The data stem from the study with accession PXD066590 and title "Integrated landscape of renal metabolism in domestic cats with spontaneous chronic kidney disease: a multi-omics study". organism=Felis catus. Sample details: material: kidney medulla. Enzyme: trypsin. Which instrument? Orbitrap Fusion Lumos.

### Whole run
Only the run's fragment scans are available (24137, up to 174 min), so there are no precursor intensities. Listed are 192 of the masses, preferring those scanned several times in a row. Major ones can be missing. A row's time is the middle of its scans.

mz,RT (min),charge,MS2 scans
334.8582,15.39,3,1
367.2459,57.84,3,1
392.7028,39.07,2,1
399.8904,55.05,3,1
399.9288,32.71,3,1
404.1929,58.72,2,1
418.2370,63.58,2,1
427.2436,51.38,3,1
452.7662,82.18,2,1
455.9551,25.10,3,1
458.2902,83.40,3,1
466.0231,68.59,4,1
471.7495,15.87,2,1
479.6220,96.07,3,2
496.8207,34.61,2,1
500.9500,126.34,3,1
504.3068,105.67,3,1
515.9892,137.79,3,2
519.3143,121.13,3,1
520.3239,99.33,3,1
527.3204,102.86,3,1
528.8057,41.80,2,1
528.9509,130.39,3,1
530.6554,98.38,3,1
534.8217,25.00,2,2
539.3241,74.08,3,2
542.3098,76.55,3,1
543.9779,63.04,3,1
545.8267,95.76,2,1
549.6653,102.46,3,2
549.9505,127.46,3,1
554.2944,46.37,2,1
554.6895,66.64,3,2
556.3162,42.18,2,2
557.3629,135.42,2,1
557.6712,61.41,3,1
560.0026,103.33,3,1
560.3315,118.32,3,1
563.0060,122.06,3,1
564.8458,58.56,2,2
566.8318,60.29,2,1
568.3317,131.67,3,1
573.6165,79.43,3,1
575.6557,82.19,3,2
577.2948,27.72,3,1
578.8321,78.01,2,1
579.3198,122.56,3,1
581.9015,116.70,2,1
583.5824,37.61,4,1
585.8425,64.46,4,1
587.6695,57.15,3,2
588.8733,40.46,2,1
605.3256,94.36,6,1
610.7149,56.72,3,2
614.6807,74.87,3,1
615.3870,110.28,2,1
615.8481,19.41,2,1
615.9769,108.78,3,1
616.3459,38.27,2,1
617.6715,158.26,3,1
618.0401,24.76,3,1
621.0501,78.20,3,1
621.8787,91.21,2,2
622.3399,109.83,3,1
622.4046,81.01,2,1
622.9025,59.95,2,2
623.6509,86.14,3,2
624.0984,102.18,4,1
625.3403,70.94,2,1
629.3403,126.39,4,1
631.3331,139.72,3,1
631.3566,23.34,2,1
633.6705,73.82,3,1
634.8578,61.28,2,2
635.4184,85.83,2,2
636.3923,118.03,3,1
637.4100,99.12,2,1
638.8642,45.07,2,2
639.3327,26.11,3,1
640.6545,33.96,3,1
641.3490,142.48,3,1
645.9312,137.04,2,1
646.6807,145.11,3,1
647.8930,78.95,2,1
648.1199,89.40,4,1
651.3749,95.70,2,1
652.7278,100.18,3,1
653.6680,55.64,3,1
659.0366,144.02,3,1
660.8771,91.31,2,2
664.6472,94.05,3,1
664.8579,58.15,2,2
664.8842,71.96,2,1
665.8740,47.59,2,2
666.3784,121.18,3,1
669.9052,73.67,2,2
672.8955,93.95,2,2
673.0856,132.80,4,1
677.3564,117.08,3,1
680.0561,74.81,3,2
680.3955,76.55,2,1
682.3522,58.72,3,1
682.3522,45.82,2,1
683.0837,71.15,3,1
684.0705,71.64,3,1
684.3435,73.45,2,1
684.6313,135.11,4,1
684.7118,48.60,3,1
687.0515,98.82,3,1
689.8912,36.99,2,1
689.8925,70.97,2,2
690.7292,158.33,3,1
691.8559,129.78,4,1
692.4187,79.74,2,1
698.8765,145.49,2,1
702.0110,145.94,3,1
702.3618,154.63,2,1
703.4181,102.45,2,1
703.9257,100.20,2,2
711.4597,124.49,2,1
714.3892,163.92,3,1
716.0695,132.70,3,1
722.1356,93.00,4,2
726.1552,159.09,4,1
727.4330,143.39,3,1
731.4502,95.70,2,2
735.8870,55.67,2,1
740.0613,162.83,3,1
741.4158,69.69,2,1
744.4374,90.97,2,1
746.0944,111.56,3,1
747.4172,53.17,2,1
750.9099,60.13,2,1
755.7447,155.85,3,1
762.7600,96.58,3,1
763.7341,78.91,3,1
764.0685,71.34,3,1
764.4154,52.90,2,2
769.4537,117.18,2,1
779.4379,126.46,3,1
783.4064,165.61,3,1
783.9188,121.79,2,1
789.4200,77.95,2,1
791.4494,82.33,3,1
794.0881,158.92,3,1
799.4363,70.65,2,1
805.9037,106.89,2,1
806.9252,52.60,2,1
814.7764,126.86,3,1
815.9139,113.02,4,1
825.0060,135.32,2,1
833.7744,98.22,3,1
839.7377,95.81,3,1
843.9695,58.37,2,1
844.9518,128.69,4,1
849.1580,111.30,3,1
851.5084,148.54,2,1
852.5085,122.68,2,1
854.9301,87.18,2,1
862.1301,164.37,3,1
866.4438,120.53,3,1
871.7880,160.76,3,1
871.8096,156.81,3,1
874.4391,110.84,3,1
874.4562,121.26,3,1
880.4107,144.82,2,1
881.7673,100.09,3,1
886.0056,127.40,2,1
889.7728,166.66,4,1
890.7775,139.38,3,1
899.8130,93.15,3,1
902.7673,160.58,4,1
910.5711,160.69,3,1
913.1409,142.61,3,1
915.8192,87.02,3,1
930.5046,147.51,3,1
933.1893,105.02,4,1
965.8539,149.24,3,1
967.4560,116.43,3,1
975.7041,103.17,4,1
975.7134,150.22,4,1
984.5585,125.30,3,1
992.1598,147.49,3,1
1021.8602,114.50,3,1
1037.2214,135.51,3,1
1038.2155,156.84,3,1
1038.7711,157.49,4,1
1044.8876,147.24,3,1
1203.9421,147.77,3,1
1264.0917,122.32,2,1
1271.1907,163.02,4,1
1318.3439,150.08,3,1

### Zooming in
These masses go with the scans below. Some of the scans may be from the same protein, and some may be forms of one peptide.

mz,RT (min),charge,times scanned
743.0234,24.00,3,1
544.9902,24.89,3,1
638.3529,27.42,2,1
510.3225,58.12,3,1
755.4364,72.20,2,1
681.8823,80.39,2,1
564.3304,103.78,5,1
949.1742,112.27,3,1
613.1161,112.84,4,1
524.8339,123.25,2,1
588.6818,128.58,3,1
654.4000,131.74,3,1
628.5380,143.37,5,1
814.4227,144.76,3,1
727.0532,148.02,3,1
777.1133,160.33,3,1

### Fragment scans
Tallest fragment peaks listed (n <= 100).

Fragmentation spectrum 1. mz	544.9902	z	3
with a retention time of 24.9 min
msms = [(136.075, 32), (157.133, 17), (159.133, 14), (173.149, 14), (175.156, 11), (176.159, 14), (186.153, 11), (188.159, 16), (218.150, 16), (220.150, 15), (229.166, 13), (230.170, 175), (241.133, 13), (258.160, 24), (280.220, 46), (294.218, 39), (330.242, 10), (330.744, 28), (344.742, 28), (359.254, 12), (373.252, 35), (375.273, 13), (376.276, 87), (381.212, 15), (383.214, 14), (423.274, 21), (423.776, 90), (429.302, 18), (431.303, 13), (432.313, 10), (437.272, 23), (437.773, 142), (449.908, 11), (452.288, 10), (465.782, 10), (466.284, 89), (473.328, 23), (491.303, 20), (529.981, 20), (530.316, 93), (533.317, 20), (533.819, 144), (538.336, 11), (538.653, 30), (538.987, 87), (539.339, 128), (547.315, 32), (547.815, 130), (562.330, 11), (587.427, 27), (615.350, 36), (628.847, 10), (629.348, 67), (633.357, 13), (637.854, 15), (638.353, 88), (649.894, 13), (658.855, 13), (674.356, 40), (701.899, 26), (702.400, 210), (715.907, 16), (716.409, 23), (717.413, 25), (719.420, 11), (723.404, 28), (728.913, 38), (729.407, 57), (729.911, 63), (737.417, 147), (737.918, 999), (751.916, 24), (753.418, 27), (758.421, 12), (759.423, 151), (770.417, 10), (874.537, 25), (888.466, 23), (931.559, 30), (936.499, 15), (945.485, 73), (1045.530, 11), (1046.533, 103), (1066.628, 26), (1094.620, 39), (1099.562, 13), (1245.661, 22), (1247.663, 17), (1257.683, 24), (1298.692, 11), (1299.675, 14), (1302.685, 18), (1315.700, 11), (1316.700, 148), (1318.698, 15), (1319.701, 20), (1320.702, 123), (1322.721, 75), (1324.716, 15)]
Top hit: (tmt)-K(tmt)TGEGYYK(tmt)
Reliability: 99%
Peak annotations: 376.276 = y1; 539.339 = y2; 702.400 = y3; 759.423 = y4; 888.466 = y5; 945.485 = y6; 1046.533 = y7; 587.427 = b1; 294.218 = b1++; 344.742 = b2++; 373.252 = b3++; 874.537 = b4; 437.773 = b4++; 931.559 = b5; 466.284 = b5++; 1094.620 = b6; 547.815 = b6++; 1257.683 = b7; 629.348 = b7++; 1066.628 = a6; 538.987 = prec-H2O+++; 136.075 = imm(Y); 230.170 = tag ion

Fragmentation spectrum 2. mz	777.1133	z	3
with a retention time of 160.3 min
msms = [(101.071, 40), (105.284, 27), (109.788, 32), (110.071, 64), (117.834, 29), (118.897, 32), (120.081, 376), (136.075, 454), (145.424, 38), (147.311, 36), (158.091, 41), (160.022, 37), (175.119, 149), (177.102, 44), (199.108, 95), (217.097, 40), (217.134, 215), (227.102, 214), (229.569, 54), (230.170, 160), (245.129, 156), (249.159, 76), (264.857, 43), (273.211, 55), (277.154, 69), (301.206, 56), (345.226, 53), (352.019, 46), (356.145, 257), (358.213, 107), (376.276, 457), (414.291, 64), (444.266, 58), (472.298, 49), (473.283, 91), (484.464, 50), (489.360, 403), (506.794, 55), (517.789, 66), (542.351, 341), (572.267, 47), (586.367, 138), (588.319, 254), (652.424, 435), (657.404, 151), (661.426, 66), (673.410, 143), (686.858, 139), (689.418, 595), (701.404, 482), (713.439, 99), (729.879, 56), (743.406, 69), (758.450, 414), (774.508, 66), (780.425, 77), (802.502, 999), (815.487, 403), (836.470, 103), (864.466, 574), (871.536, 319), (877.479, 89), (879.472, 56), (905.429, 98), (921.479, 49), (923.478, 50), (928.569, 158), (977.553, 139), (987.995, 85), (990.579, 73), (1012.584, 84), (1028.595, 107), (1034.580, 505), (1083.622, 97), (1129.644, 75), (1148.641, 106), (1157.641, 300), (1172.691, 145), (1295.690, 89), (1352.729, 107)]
Top hit: (tmt)-AIQFLPEEPFLYYLK(tmt)
Reliability: 99%
Peak annotations: 376.276 = y1; 489.360 = y2; 652.424 = y3; 815.487 = y4; 928.569 = y5; 1172.691 = y7; 301.206 = b1; 414.291 = b2; 542.351 = b3; 689.418 = b4; 802.502 = b5; 1028.595 = b7; 1157.641 = b8; 273.211 = a1; 661.426 = a4; 774.508 = a5; 1129.644 = a8; 199.108 = int. PE-CO; 217.134 = int. PF-CO; 227.102 = int. PE; 245.129 = int. PF; 249.159 = int. LY-CO; 277.154 = int. LY; 356.145 = int. PEE; 358.213 = int. FLP; 101.071 = imm(Q); 120.081 = imm(F); 136.075 = imm(Y); 230.170 = tag ion

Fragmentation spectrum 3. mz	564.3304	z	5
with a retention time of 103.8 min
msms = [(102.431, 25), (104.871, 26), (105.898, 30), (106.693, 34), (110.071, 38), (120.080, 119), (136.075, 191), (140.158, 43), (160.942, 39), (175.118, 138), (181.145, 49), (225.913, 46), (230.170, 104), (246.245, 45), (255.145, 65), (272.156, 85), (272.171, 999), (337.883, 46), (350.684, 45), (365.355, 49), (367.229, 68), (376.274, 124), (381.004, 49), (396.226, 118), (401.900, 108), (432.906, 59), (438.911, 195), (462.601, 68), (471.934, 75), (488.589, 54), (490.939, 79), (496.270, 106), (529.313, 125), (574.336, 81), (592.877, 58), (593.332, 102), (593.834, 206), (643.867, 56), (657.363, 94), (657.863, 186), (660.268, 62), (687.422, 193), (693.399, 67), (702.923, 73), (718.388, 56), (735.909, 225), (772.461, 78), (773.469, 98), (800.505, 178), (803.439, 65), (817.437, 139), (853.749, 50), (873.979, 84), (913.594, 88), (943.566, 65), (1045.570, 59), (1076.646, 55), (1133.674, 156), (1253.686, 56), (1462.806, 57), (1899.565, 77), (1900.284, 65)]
Top hit: (tmt)-HEFGK(tmt)EQVGYLLLTK(tmt)DPR
Reliability: 99%
Peak annotations: 175.118 = y1; 272.171 = y2; 592.877 = y8++; 702.923 = y10++; 367.229 = b1; 496.270 = b2; 350.684 = b4++; 529.313 = b5++; 593.834 = b6++; 396.226 = b6+++; 657.863 = b7++; 438.911 = b7+++; 471.934 = b8+++; 735.909 = b9++; 490.939 = b9+++; 817.437 = b10++; 873.979 = b11++; 255.145 = y2-NH3; 574.336 = int. TK(tmt)D; 687.422 = int. LTK(tmt)D; 110.071 = imm(H); 120.080 = imm(F); 136.075 = imm(Y); 230.170 = tag ion

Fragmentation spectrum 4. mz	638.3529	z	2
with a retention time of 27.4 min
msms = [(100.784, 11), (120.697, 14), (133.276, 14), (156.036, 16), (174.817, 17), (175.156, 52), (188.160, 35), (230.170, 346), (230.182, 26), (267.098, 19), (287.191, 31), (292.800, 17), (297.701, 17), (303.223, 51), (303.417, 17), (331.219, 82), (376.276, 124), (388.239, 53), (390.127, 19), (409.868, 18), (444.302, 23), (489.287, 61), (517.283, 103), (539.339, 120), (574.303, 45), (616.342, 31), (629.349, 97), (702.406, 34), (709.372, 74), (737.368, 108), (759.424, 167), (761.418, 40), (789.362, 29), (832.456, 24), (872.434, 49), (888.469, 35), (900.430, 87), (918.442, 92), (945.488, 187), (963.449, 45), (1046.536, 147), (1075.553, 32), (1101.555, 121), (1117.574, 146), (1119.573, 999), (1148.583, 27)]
Against scan 1, the neutral mass is about 357.26 Da lighter. The peaks in common include that scan's y1, y2, y3, y4, y5 and y6. Moved by the same mass: that scan's b4 to 517.283 (b3 here), b5 to 574.303 (b4 here), b6 to 737.368 (b5 here), b7 to 900.430 (b6 here).
Top hit: (tmt)-TGEGYYK(tmt)
Reliability: 99%
Peak annotations: 376.276 = y1; 539.339 = y2; 702.406 = y3; 759.424 = y4; 888.469 = y5; 945.488 = y6; 331.219 = b1; 388.239 = b2; 517.283 = b3; 574.303 = b4; 737.368 = b5; 900.430 = b6; 303.223 = a1; 489.287 = a3; 709.372 = a5; 872.434 = a6; 629.349 = prec-H2O++; 230.170 = tag ion

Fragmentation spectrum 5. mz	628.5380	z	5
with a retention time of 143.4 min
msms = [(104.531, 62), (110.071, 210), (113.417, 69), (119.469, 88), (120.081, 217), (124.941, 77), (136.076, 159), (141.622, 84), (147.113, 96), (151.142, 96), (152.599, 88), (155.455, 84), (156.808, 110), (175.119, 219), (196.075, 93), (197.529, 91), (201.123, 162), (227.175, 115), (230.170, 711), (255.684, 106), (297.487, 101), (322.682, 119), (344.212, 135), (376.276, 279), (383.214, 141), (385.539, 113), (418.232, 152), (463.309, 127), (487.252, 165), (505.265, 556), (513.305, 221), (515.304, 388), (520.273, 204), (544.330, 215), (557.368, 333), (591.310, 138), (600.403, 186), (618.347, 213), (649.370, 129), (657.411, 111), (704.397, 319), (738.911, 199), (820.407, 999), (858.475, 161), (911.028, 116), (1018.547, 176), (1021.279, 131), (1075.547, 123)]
Top hit: (tmt)-GMSISDLADK(tmt)LSTDDLNSLIAHAHR
Reliability: 90%
Peak annotations: 175.119 = y1; 383.214 = y3; 520.273 = y4; 591.310 = y5; 704.397 = y6; 1018.547 = y9; 418.232 = b2; 505.265 = b3; 618.347 = b4; 820.407 = b6; 738.911 = b10++; 487.252 = b3-H2O; 201.123 = int. SI; 227.175 = int. LI; 544.330 = int. ADK(tmt); 657.411 = int. LADK(tmt); 110.071 = imm(H); 230.170 = tag ion

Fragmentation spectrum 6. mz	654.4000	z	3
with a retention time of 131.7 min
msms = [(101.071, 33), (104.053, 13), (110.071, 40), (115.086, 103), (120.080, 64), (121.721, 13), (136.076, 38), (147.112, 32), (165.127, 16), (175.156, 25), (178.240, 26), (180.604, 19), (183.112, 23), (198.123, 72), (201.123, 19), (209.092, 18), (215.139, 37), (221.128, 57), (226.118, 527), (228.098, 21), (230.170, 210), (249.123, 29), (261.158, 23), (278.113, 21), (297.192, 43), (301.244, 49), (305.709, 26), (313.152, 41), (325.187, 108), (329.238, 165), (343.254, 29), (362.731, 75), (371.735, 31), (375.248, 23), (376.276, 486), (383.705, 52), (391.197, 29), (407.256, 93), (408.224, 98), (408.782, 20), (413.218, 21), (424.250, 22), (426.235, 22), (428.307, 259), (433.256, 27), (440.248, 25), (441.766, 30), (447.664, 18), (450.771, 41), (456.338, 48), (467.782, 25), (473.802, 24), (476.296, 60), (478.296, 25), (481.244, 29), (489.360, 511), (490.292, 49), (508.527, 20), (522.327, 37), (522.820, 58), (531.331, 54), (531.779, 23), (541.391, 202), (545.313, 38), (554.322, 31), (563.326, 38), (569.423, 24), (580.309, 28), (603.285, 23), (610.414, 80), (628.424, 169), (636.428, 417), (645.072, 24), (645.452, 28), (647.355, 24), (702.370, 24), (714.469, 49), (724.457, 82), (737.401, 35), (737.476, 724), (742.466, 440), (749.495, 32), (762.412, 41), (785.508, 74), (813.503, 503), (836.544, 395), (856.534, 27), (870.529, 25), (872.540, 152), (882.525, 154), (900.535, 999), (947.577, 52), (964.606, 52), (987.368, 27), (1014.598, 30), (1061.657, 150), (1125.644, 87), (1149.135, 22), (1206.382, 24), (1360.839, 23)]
Top hit: (tmt)-VVLSNASPQVTFLK(tmt)
Reliability: 99%
Peak annotations: 376.276 = y1; 489.360 = y2; 636.428 = y3; 737.476 = y4; 836.544 = y5; 964.606 = y6; 1061.657 = y7; 531.331 = y7++; 329.238 = b1; 428.307 = b2; 541.391 = b3; 628.424 = b4; 742.466 = b5; 813.503 = b6; 900.535 = b7; 1125.644 = b9; 947.577 = y6-NH3; 473.802 = y6-H2O++; 522.327 = y7-H2O++; 522.820 = y7-NH3++; 610.414 = b4-H2O; 724.457 = b5-H2O; 882.525 = b7-H2O; 301.244 = a1; 714.469 = a5; 785.508 = a6; 872.540 = a7; 183.112 = int. LS-H2O; 198.123 = int. PQ-CO; 201.123 = int. LS; 221.128 = int. TF-CO; 226.118 = int. PQ; 249.123 = int. TF; 261.158 = int. FL; 313.152 = int. SPQ; 325.187 = int. PQV; 426.235 = int. PQVT; 101.071 = imm(Q); 120.080 = imm(F); 230.170 = tag ion

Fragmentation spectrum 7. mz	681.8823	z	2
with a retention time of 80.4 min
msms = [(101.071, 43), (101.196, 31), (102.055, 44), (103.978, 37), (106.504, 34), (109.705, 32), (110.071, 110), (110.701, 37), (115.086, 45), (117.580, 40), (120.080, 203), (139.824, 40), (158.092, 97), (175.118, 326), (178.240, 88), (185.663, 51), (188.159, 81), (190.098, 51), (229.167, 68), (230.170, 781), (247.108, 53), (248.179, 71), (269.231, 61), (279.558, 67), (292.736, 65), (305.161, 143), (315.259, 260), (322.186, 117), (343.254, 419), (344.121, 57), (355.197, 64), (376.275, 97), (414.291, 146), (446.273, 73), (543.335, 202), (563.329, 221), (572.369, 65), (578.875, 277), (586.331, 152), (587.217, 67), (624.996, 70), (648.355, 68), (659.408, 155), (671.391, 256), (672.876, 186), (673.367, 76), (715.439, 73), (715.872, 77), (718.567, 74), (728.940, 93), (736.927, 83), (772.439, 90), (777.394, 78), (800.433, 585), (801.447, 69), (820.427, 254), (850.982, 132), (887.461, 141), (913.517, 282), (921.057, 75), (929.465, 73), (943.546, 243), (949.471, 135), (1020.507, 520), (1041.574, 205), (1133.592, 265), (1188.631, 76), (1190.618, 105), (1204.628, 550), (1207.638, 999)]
Top hit: (tmt)-LAEQELQFR
Reliability: 99%
Peak annotations: 175.118 = y1; 322.186 = y2; 563.329 = y4; 820.427 = y6; 949.471 = y7; 1020.507 = y8; 343.254 = b1; 414.291 = b2; 543.335 = b3; 671.391 = b4; 800.433 = b5; 913.517 = b6; 1041.574 = b7; 158.092 = y1-NH3; 305.161 = y2-NH3; 315.259 = a1; 772.439 = a5; 672.876 = prec-H2O++; 673.367 = prec-NH3++; 101.071 = imm(Q); 102.055 = imm(E); 120.080 = imm(F); 230.170 = tag ion

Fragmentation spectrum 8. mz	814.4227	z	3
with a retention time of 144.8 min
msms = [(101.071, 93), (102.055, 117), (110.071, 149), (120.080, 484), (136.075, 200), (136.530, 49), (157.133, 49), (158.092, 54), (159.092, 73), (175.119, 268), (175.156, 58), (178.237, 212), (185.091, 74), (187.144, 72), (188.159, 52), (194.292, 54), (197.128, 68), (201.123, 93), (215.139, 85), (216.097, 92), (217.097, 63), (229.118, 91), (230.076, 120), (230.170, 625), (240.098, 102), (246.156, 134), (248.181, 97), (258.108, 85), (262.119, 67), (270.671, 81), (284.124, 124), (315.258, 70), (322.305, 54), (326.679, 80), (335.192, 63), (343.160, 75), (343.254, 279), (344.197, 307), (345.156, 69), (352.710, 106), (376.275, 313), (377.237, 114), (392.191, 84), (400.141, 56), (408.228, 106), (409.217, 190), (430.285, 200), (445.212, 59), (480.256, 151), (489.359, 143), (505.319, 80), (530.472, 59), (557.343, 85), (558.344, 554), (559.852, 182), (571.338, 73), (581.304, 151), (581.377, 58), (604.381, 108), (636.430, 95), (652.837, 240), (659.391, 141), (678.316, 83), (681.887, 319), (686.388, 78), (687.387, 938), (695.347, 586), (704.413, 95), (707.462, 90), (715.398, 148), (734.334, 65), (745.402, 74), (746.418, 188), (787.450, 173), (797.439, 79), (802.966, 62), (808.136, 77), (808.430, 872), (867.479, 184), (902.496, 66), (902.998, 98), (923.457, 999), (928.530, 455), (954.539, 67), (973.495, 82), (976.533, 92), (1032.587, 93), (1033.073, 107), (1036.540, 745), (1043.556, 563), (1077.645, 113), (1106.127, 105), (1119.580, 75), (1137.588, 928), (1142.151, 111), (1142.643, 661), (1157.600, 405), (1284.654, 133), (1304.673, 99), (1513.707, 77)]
Top hit: (tmt)-LSQEQIDNFTLDINTAYAR
Reliability: 99%
Peak annotations: 175.119 = y1; 246.156 = y2; 409.217 = y3; 480.256 = y4; 581.304 = y5; 695.347 = y6; 808.430 = y7; 923.457 = y8; 1036.540 = y9; 1137.588 = y10; 1284.654 = y11; 343.254 = b1; 430.285 = b2; 558.344 = b3; 687.387 = b4; 928.530 = b6; 1043.556 = b7; 1157.600 = b8; 1304.673 = b9; 158.092 = y1-NH3; 392.191 = y3-NH3; 678.316 = y6-NH3; 1119.580 = y10-H2O; 797.439 = b5-H2O; 315.258 = a1; 659.391 = a4; 187.144 = int. TL-CO; 197.128 = int. TL-H2O; 201.123 = int. ID-CO; 215.139 = int. TL; 216.097 = int. SQ; 229.118 = int. ID; 230.076 = int. DN; 240.098 = int. QE-H2O; 258.108 = int. QE; 262.119 = int. NF; 343.160 = int. IDN; 101.071 = imm(Q); 102.055 = imm(E); 120.080 = imm(F); 136.075 = imm(Y); 230.170 = tag ion

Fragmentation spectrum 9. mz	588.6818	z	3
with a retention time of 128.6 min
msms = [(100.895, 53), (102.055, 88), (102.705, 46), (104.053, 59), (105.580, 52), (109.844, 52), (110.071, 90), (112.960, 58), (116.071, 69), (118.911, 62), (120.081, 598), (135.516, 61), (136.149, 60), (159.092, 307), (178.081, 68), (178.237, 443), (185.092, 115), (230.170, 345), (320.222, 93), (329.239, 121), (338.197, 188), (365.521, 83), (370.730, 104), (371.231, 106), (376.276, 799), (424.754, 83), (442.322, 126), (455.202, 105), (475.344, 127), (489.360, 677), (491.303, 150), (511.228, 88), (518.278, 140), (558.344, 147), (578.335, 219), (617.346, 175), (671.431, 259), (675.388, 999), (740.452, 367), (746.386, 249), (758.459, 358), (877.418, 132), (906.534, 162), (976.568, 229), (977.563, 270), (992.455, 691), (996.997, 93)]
Top hit: (tmt)-VTAGISFAIPSDK(tmt)
Reliability: 99%
Peak annotations: 376.276 = y1; 491.303 = y2; 578.335 = y3; 675.388 = y4; 338.197 = y4++; 329.239 = b1; 558.344 = b4; 671.431 = b5; 758.459 = b6; 976.568 = b8; 740.452 = b6-H2O; 185.092 = int. PS; 120.081 = imm(F); 230.170 = tag ion; 977.563 = b8 iso1

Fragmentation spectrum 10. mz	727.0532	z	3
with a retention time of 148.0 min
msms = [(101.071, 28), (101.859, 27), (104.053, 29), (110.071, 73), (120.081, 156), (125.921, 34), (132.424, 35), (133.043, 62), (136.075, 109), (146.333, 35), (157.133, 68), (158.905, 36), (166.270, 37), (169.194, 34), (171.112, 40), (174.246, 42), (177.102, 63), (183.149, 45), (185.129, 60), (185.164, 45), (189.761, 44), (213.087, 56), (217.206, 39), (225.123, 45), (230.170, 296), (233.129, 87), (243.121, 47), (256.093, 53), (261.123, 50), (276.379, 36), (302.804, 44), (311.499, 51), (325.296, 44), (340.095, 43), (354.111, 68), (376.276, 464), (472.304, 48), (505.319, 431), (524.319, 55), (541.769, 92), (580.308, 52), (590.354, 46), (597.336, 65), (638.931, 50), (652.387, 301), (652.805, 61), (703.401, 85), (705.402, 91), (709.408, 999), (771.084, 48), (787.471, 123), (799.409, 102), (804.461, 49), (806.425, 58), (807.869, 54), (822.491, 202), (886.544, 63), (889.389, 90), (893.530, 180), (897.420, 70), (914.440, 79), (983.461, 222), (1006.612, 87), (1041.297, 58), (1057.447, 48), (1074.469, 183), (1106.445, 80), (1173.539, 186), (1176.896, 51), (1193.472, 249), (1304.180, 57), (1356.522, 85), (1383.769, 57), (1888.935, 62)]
Top hit: QLIQGGMADC(cam)VLALGFEK(tmt)
Reliability: 99%
Peak annotations: 376.276 = y1; 505.319 = y2; 652.387 = y3; 709.408 = y4; 822.491 = y5; 893.530 = y6; 1006.612 = y7; 597.336 = b6; 799.409 = b8; 914.440 = b9; 1074.469 = b10; 1173.539 = b11; 225.123 = b2-NH3; 580.308 = b6-NH3; 897.420 = b9-NH3; 1057.447 = b10-NH3; 101.071 = a1; 157.133 = int. LA-CO; 171.112 = int. LG; 185.129 = int. LA; 104.053 = imm(M); 120.081 = imm(F); 133.043 = imm(C(cam)); 230.170 = tag ion

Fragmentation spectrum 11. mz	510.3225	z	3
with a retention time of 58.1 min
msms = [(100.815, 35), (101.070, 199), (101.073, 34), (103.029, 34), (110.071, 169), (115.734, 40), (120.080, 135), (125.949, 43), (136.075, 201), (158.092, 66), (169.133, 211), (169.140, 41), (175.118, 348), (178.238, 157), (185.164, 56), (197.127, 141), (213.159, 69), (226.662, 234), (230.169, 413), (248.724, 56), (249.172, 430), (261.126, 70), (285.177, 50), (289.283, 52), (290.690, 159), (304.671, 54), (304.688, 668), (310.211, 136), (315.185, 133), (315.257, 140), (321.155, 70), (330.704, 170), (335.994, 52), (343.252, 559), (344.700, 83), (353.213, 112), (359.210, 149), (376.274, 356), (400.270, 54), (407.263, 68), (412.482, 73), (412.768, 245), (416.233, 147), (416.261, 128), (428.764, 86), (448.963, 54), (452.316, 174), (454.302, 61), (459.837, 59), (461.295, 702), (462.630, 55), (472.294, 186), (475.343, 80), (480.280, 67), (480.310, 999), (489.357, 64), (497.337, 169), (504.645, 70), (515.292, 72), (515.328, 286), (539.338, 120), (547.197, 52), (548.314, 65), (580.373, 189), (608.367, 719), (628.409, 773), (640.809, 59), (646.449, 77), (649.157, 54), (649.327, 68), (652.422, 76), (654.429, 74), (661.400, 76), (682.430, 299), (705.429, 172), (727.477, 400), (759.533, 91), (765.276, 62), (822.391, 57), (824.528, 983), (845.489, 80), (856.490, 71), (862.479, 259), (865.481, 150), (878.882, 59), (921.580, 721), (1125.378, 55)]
Top hit: (tmt)-LHQPPVIVLQR
Reliability: 99%
Peak annotations: 175.118 = y1; 416.261 = y3; 515.328 = y4; 628.409 = y5; 727.477 = y6; 824.528 = y7; 412.768 = y7++; 921.580 = y8; 461.295 = y8++; 343.252 = b1; 480.310 = b2; 608.367 = b3; 304.688 = b3++; 353.213 = b4++; 158.092 = y1-NH3; 344.700 = b4-NH3++; 315.257 = a1; 452.316 = a2; 580.373 = a3; 504.645 = prec-NH3+++; 169.133 = int. PV-CO; 185.164 = int. VI-CO; 197.127 = int. PV; 213.159 = int. VI; 310.211 = int. PVI; 407.263 = int. PPVI; 454.302 = int. IVLQ; 101.070 = imm(Q); 110.071 = imm(H); 230.169 = tag ion

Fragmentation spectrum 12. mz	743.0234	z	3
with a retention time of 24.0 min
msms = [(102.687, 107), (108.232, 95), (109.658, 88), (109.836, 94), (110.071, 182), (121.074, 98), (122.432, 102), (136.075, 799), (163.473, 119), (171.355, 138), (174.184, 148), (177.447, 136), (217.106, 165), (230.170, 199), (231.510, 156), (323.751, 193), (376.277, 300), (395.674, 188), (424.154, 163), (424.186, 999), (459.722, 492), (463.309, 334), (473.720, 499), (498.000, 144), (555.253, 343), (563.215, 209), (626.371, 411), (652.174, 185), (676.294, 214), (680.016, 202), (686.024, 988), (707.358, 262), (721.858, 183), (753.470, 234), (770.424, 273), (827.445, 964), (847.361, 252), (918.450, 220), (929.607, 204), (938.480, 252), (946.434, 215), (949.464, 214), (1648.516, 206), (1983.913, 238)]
Top hit: C(cam)HAGHLNGVYYQGGSYSK(tmt)
Reliability: 99%
Peak annotations: 376.277 = y1; 463.309 = y2; 626.371 = y3; 770.424 = y5; 827.445 = y6; 563.215 = b5; 676.294 = b6; 395.674 = b7++; 847.361 = b8; 424.186 = b8++; 946.434 = b9; 473.720 = b9++; 555.253 = b10++; 938.480 = y7-NH3; 110.071 = imm(H); 136.075 = imm(Y); 230.170 = tag ion

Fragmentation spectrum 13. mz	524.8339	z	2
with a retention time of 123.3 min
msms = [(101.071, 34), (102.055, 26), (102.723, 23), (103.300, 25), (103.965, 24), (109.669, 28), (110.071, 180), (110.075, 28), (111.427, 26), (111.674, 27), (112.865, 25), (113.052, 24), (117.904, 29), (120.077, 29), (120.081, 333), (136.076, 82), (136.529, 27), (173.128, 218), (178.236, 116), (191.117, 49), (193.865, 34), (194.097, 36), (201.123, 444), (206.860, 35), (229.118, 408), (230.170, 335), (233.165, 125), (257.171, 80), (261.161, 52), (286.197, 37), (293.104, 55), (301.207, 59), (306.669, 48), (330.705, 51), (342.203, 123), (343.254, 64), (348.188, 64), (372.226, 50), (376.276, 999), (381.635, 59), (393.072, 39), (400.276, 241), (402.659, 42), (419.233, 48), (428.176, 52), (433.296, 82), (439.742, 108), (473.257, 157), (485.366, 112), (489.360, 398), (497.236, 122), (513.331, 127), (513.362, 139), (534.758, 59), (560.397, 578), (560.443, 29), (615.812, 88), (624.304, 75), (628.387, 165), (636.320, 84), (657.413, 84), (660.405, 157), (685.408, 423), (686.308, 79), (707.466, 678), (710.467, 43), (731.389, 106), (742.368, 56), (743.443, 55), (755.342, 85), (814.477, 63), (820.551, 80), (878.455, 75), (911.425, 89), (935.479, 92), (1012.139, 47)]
Top hit: no reliable match

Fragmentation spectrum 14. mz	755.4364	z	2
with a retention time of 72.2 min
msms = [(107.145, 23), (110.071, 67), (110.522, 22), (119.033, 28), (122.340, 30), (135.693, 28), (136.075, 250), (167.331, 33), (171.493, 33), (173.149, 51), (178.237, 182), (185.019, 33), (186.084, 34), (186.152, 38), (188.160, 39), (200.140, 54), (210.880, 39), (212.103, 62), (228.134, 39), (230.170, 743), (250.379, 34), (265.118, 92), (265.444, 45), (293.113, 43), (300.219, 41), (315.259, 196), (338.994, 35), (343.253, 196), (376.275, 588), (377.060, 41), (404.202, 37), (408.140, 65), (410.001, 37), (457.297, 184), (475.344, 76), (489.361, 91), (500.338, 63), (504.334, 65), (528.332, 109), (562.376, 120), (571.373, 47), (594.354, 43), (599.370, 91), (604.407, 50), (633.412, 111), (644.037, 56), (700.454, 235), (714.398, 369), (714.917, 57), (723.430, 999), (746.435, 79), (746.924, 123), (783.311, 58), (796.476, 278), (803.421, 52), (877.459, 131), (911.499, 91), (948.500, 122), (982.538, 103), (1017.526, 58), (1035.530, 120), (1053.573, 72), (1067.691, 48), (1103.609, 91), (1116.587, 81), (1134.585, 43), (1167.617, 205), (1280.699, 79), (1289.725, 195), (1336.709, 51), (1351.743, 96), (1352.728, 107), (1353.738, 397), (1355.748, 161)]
Top hit: (tmt)-INAADYASVK(tmt)
Reliability: 99%
Peak annotations: 376.275 = y1; 475.344 = y2; 562.376 = y3; 633.412 = y4; 796.476 = y5; 911.499 = y6; 982.538 = y7; 1053.573 = y8; 1167.617 = y9; 343.253 = b1; 457.297 = b2; 528.332 = b3; 599.370 = b4; 714.398 = b5; 877.459 = b6; 948.500 = b7; 1035.530 = b8; 1134.585 = b9; 1017.526 = b8-H2O; 1116.587 = b9-H2O; 315.259 = a1; 500.338 = a3; 571.373 = a4; 746.435 = prec-H2O++; 746.924 = prec-NH3++; 136.075 = imm(Y); 230.170 = tag ion

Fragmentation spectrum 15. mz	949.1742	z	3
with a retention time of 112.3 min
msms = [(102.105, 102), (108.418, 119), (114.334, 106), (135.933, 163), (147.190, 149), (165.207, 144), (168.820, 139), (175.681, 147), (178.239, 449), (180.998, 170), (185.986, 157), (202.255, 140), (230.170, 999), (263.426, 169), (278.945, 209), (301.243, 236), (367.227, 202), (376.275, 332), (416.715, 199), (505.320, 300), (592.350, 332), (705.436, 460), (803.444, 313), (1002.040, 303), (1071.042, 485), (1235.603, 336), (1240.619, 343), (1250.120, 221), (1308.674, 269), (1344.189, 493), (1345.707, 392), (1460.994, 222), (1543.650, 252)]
Top hit: (tmt)-VQEQELK(tmt)YEYEQDLSEK(tmt)
Reliability: 90%
Peak annotations: 376.275 = y1; 505.320 = y2; 592.350 = y3; 705.436 = y4; 1240.619 = y8; 1002.040 = y12++; 803.444 = b9++; 1071.042 = b13++; 1235.603 = b16++; 1250.120 = y16-H2O++; 301.243 = a1; 230.170 = tag ion

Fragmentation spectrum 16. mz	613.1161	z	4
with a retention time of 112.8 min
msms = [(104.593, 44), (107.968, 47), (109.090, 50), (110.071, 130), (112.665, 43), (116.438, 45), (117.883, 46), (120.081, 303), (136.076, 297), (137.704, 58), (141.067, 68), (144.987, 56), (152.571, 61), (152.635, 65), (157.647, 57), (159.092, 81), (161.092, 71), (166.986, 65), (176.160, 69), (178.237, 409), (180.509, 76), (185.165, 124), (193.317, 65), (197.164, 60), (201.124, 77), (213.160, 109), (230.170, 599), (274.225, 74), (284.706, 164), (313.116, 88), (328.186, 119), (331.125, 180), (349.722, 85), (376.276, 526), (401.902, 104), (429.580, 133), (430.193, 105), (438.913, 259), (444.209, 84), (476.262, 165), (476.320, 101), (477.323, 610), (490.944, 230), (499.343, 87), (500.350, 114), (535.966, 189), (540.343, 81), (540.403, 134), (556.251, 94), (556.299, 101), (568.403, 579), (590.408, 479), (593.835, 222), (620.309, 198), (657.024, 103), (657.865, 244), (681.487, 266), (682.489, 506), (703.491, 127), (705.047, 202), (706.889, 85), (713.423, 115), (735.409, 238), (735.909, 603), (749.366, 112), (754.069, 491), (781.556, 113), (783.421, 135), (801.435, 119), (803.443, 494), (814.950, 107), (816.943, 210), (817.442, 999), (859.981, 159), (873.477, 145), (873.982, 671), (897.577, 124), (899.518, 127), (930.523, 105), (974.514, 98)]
Compared with scan 3, this peptide measures about 368.18 Da lighter. Shared peaks include scan 3's b6++, b7++, b7+++, b9++, b9+++, b10++ and b11++.
Top hit: (tmt)-HEFGK(tmt)EQVGYLLLTK(tmt)
Reliability: 99%
Peak annotations: 376.276 = y1; 477.323 = y2; 590.408 = y3; 703.491 = y4; 593.835 = b6++; 657.865 = b7++; 438.913 = b7+++; 735.909 = b9++; 490.944 = b9+++; 817.442 = b10++; 873.982 = b11++; 930.523 = b12++; 110.071 = imm(H); 120.081 = imm(F); 136.076 = imm(Y); 230.170 = tag ion

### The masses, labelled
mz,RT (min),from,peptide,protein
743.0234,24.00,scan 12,C(cam)HAGHLNGVYYQGGSYSK(tmt),FGG
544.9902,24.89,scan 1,(tmt)-K(tmt)TGEGYYK(tmt),HADH
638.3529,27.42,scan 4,(tmt)-TGEGYYK(tmt),HADH
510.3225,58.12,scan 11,(tmt)-LHQPPVIVLQR,EGR2
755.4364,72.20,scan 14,(tmt)-INAADYASVK(tmt),ABHD14B
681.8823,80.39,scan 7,(tmt)-LAEQELQFR,IMMT
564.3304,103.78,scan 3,(tmt)-HEFGK(tmt)EQVGYLLLTK(tmt)DPR,ORM1
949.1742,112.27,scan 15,(tmt)-VQEQELK(tmt)YEYEQDLSEK(tmt),IMMT
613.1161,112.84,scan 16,(tmt)-HEFGK(tmt)EQVGYLLLTK(tmt),ORM1
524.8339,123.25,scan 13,unlabelled,-
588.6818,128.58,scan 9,(tmt)-VTAGISFAIPSDK(tmt),EGR2
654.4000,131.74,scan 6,(tmt)-VVLSNASPQVTFLK(tmt),PYROXD2
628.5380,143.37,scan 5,(tmt)-GMSISDLADK(tmt)LSTDDLNSLIAHAHR,IMMT
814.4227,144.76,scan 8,(tmt)-LSQEQIDNFTLDINTAYAR,IMMT
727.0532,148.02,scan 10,QLIQGGMADC(cam)VLALGFEK(tmt),SCP2
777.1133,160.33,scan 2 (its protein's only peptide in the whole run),(tmt)-AIQFLPEEPFLYYLK(tmt),RMDN2 (rests on one peptide)

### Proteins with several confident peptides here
- Scans 1 and 4: 2 peptides of 3-hydroxyacyl-CoA dehydrogenase (HADH, A0ABI7YC58). These scans cover residues 305-312 of its 314 residues.
- Scans 3 and 16: 2 peptides of Alpha-1-acid glycoprotein (ORM1, A0ABI7WZE4). These scans cover residues 109-126 of its 201 residues.
- Scans 5, 7, 8 and 15: 4 peptides of MICOS complex subunit MIC60 (IMMT, A0ABI7VZU1). These scans cover residues 385-409, 499-524 and 526-544 of its 757 residues.
- Scans 9 and 11: 2 peptides of HtrA serine peptidase 1 (EGR2, A0ABI7X5J9). These scans cover residues 146-156 and 351-363 of its 484 residues.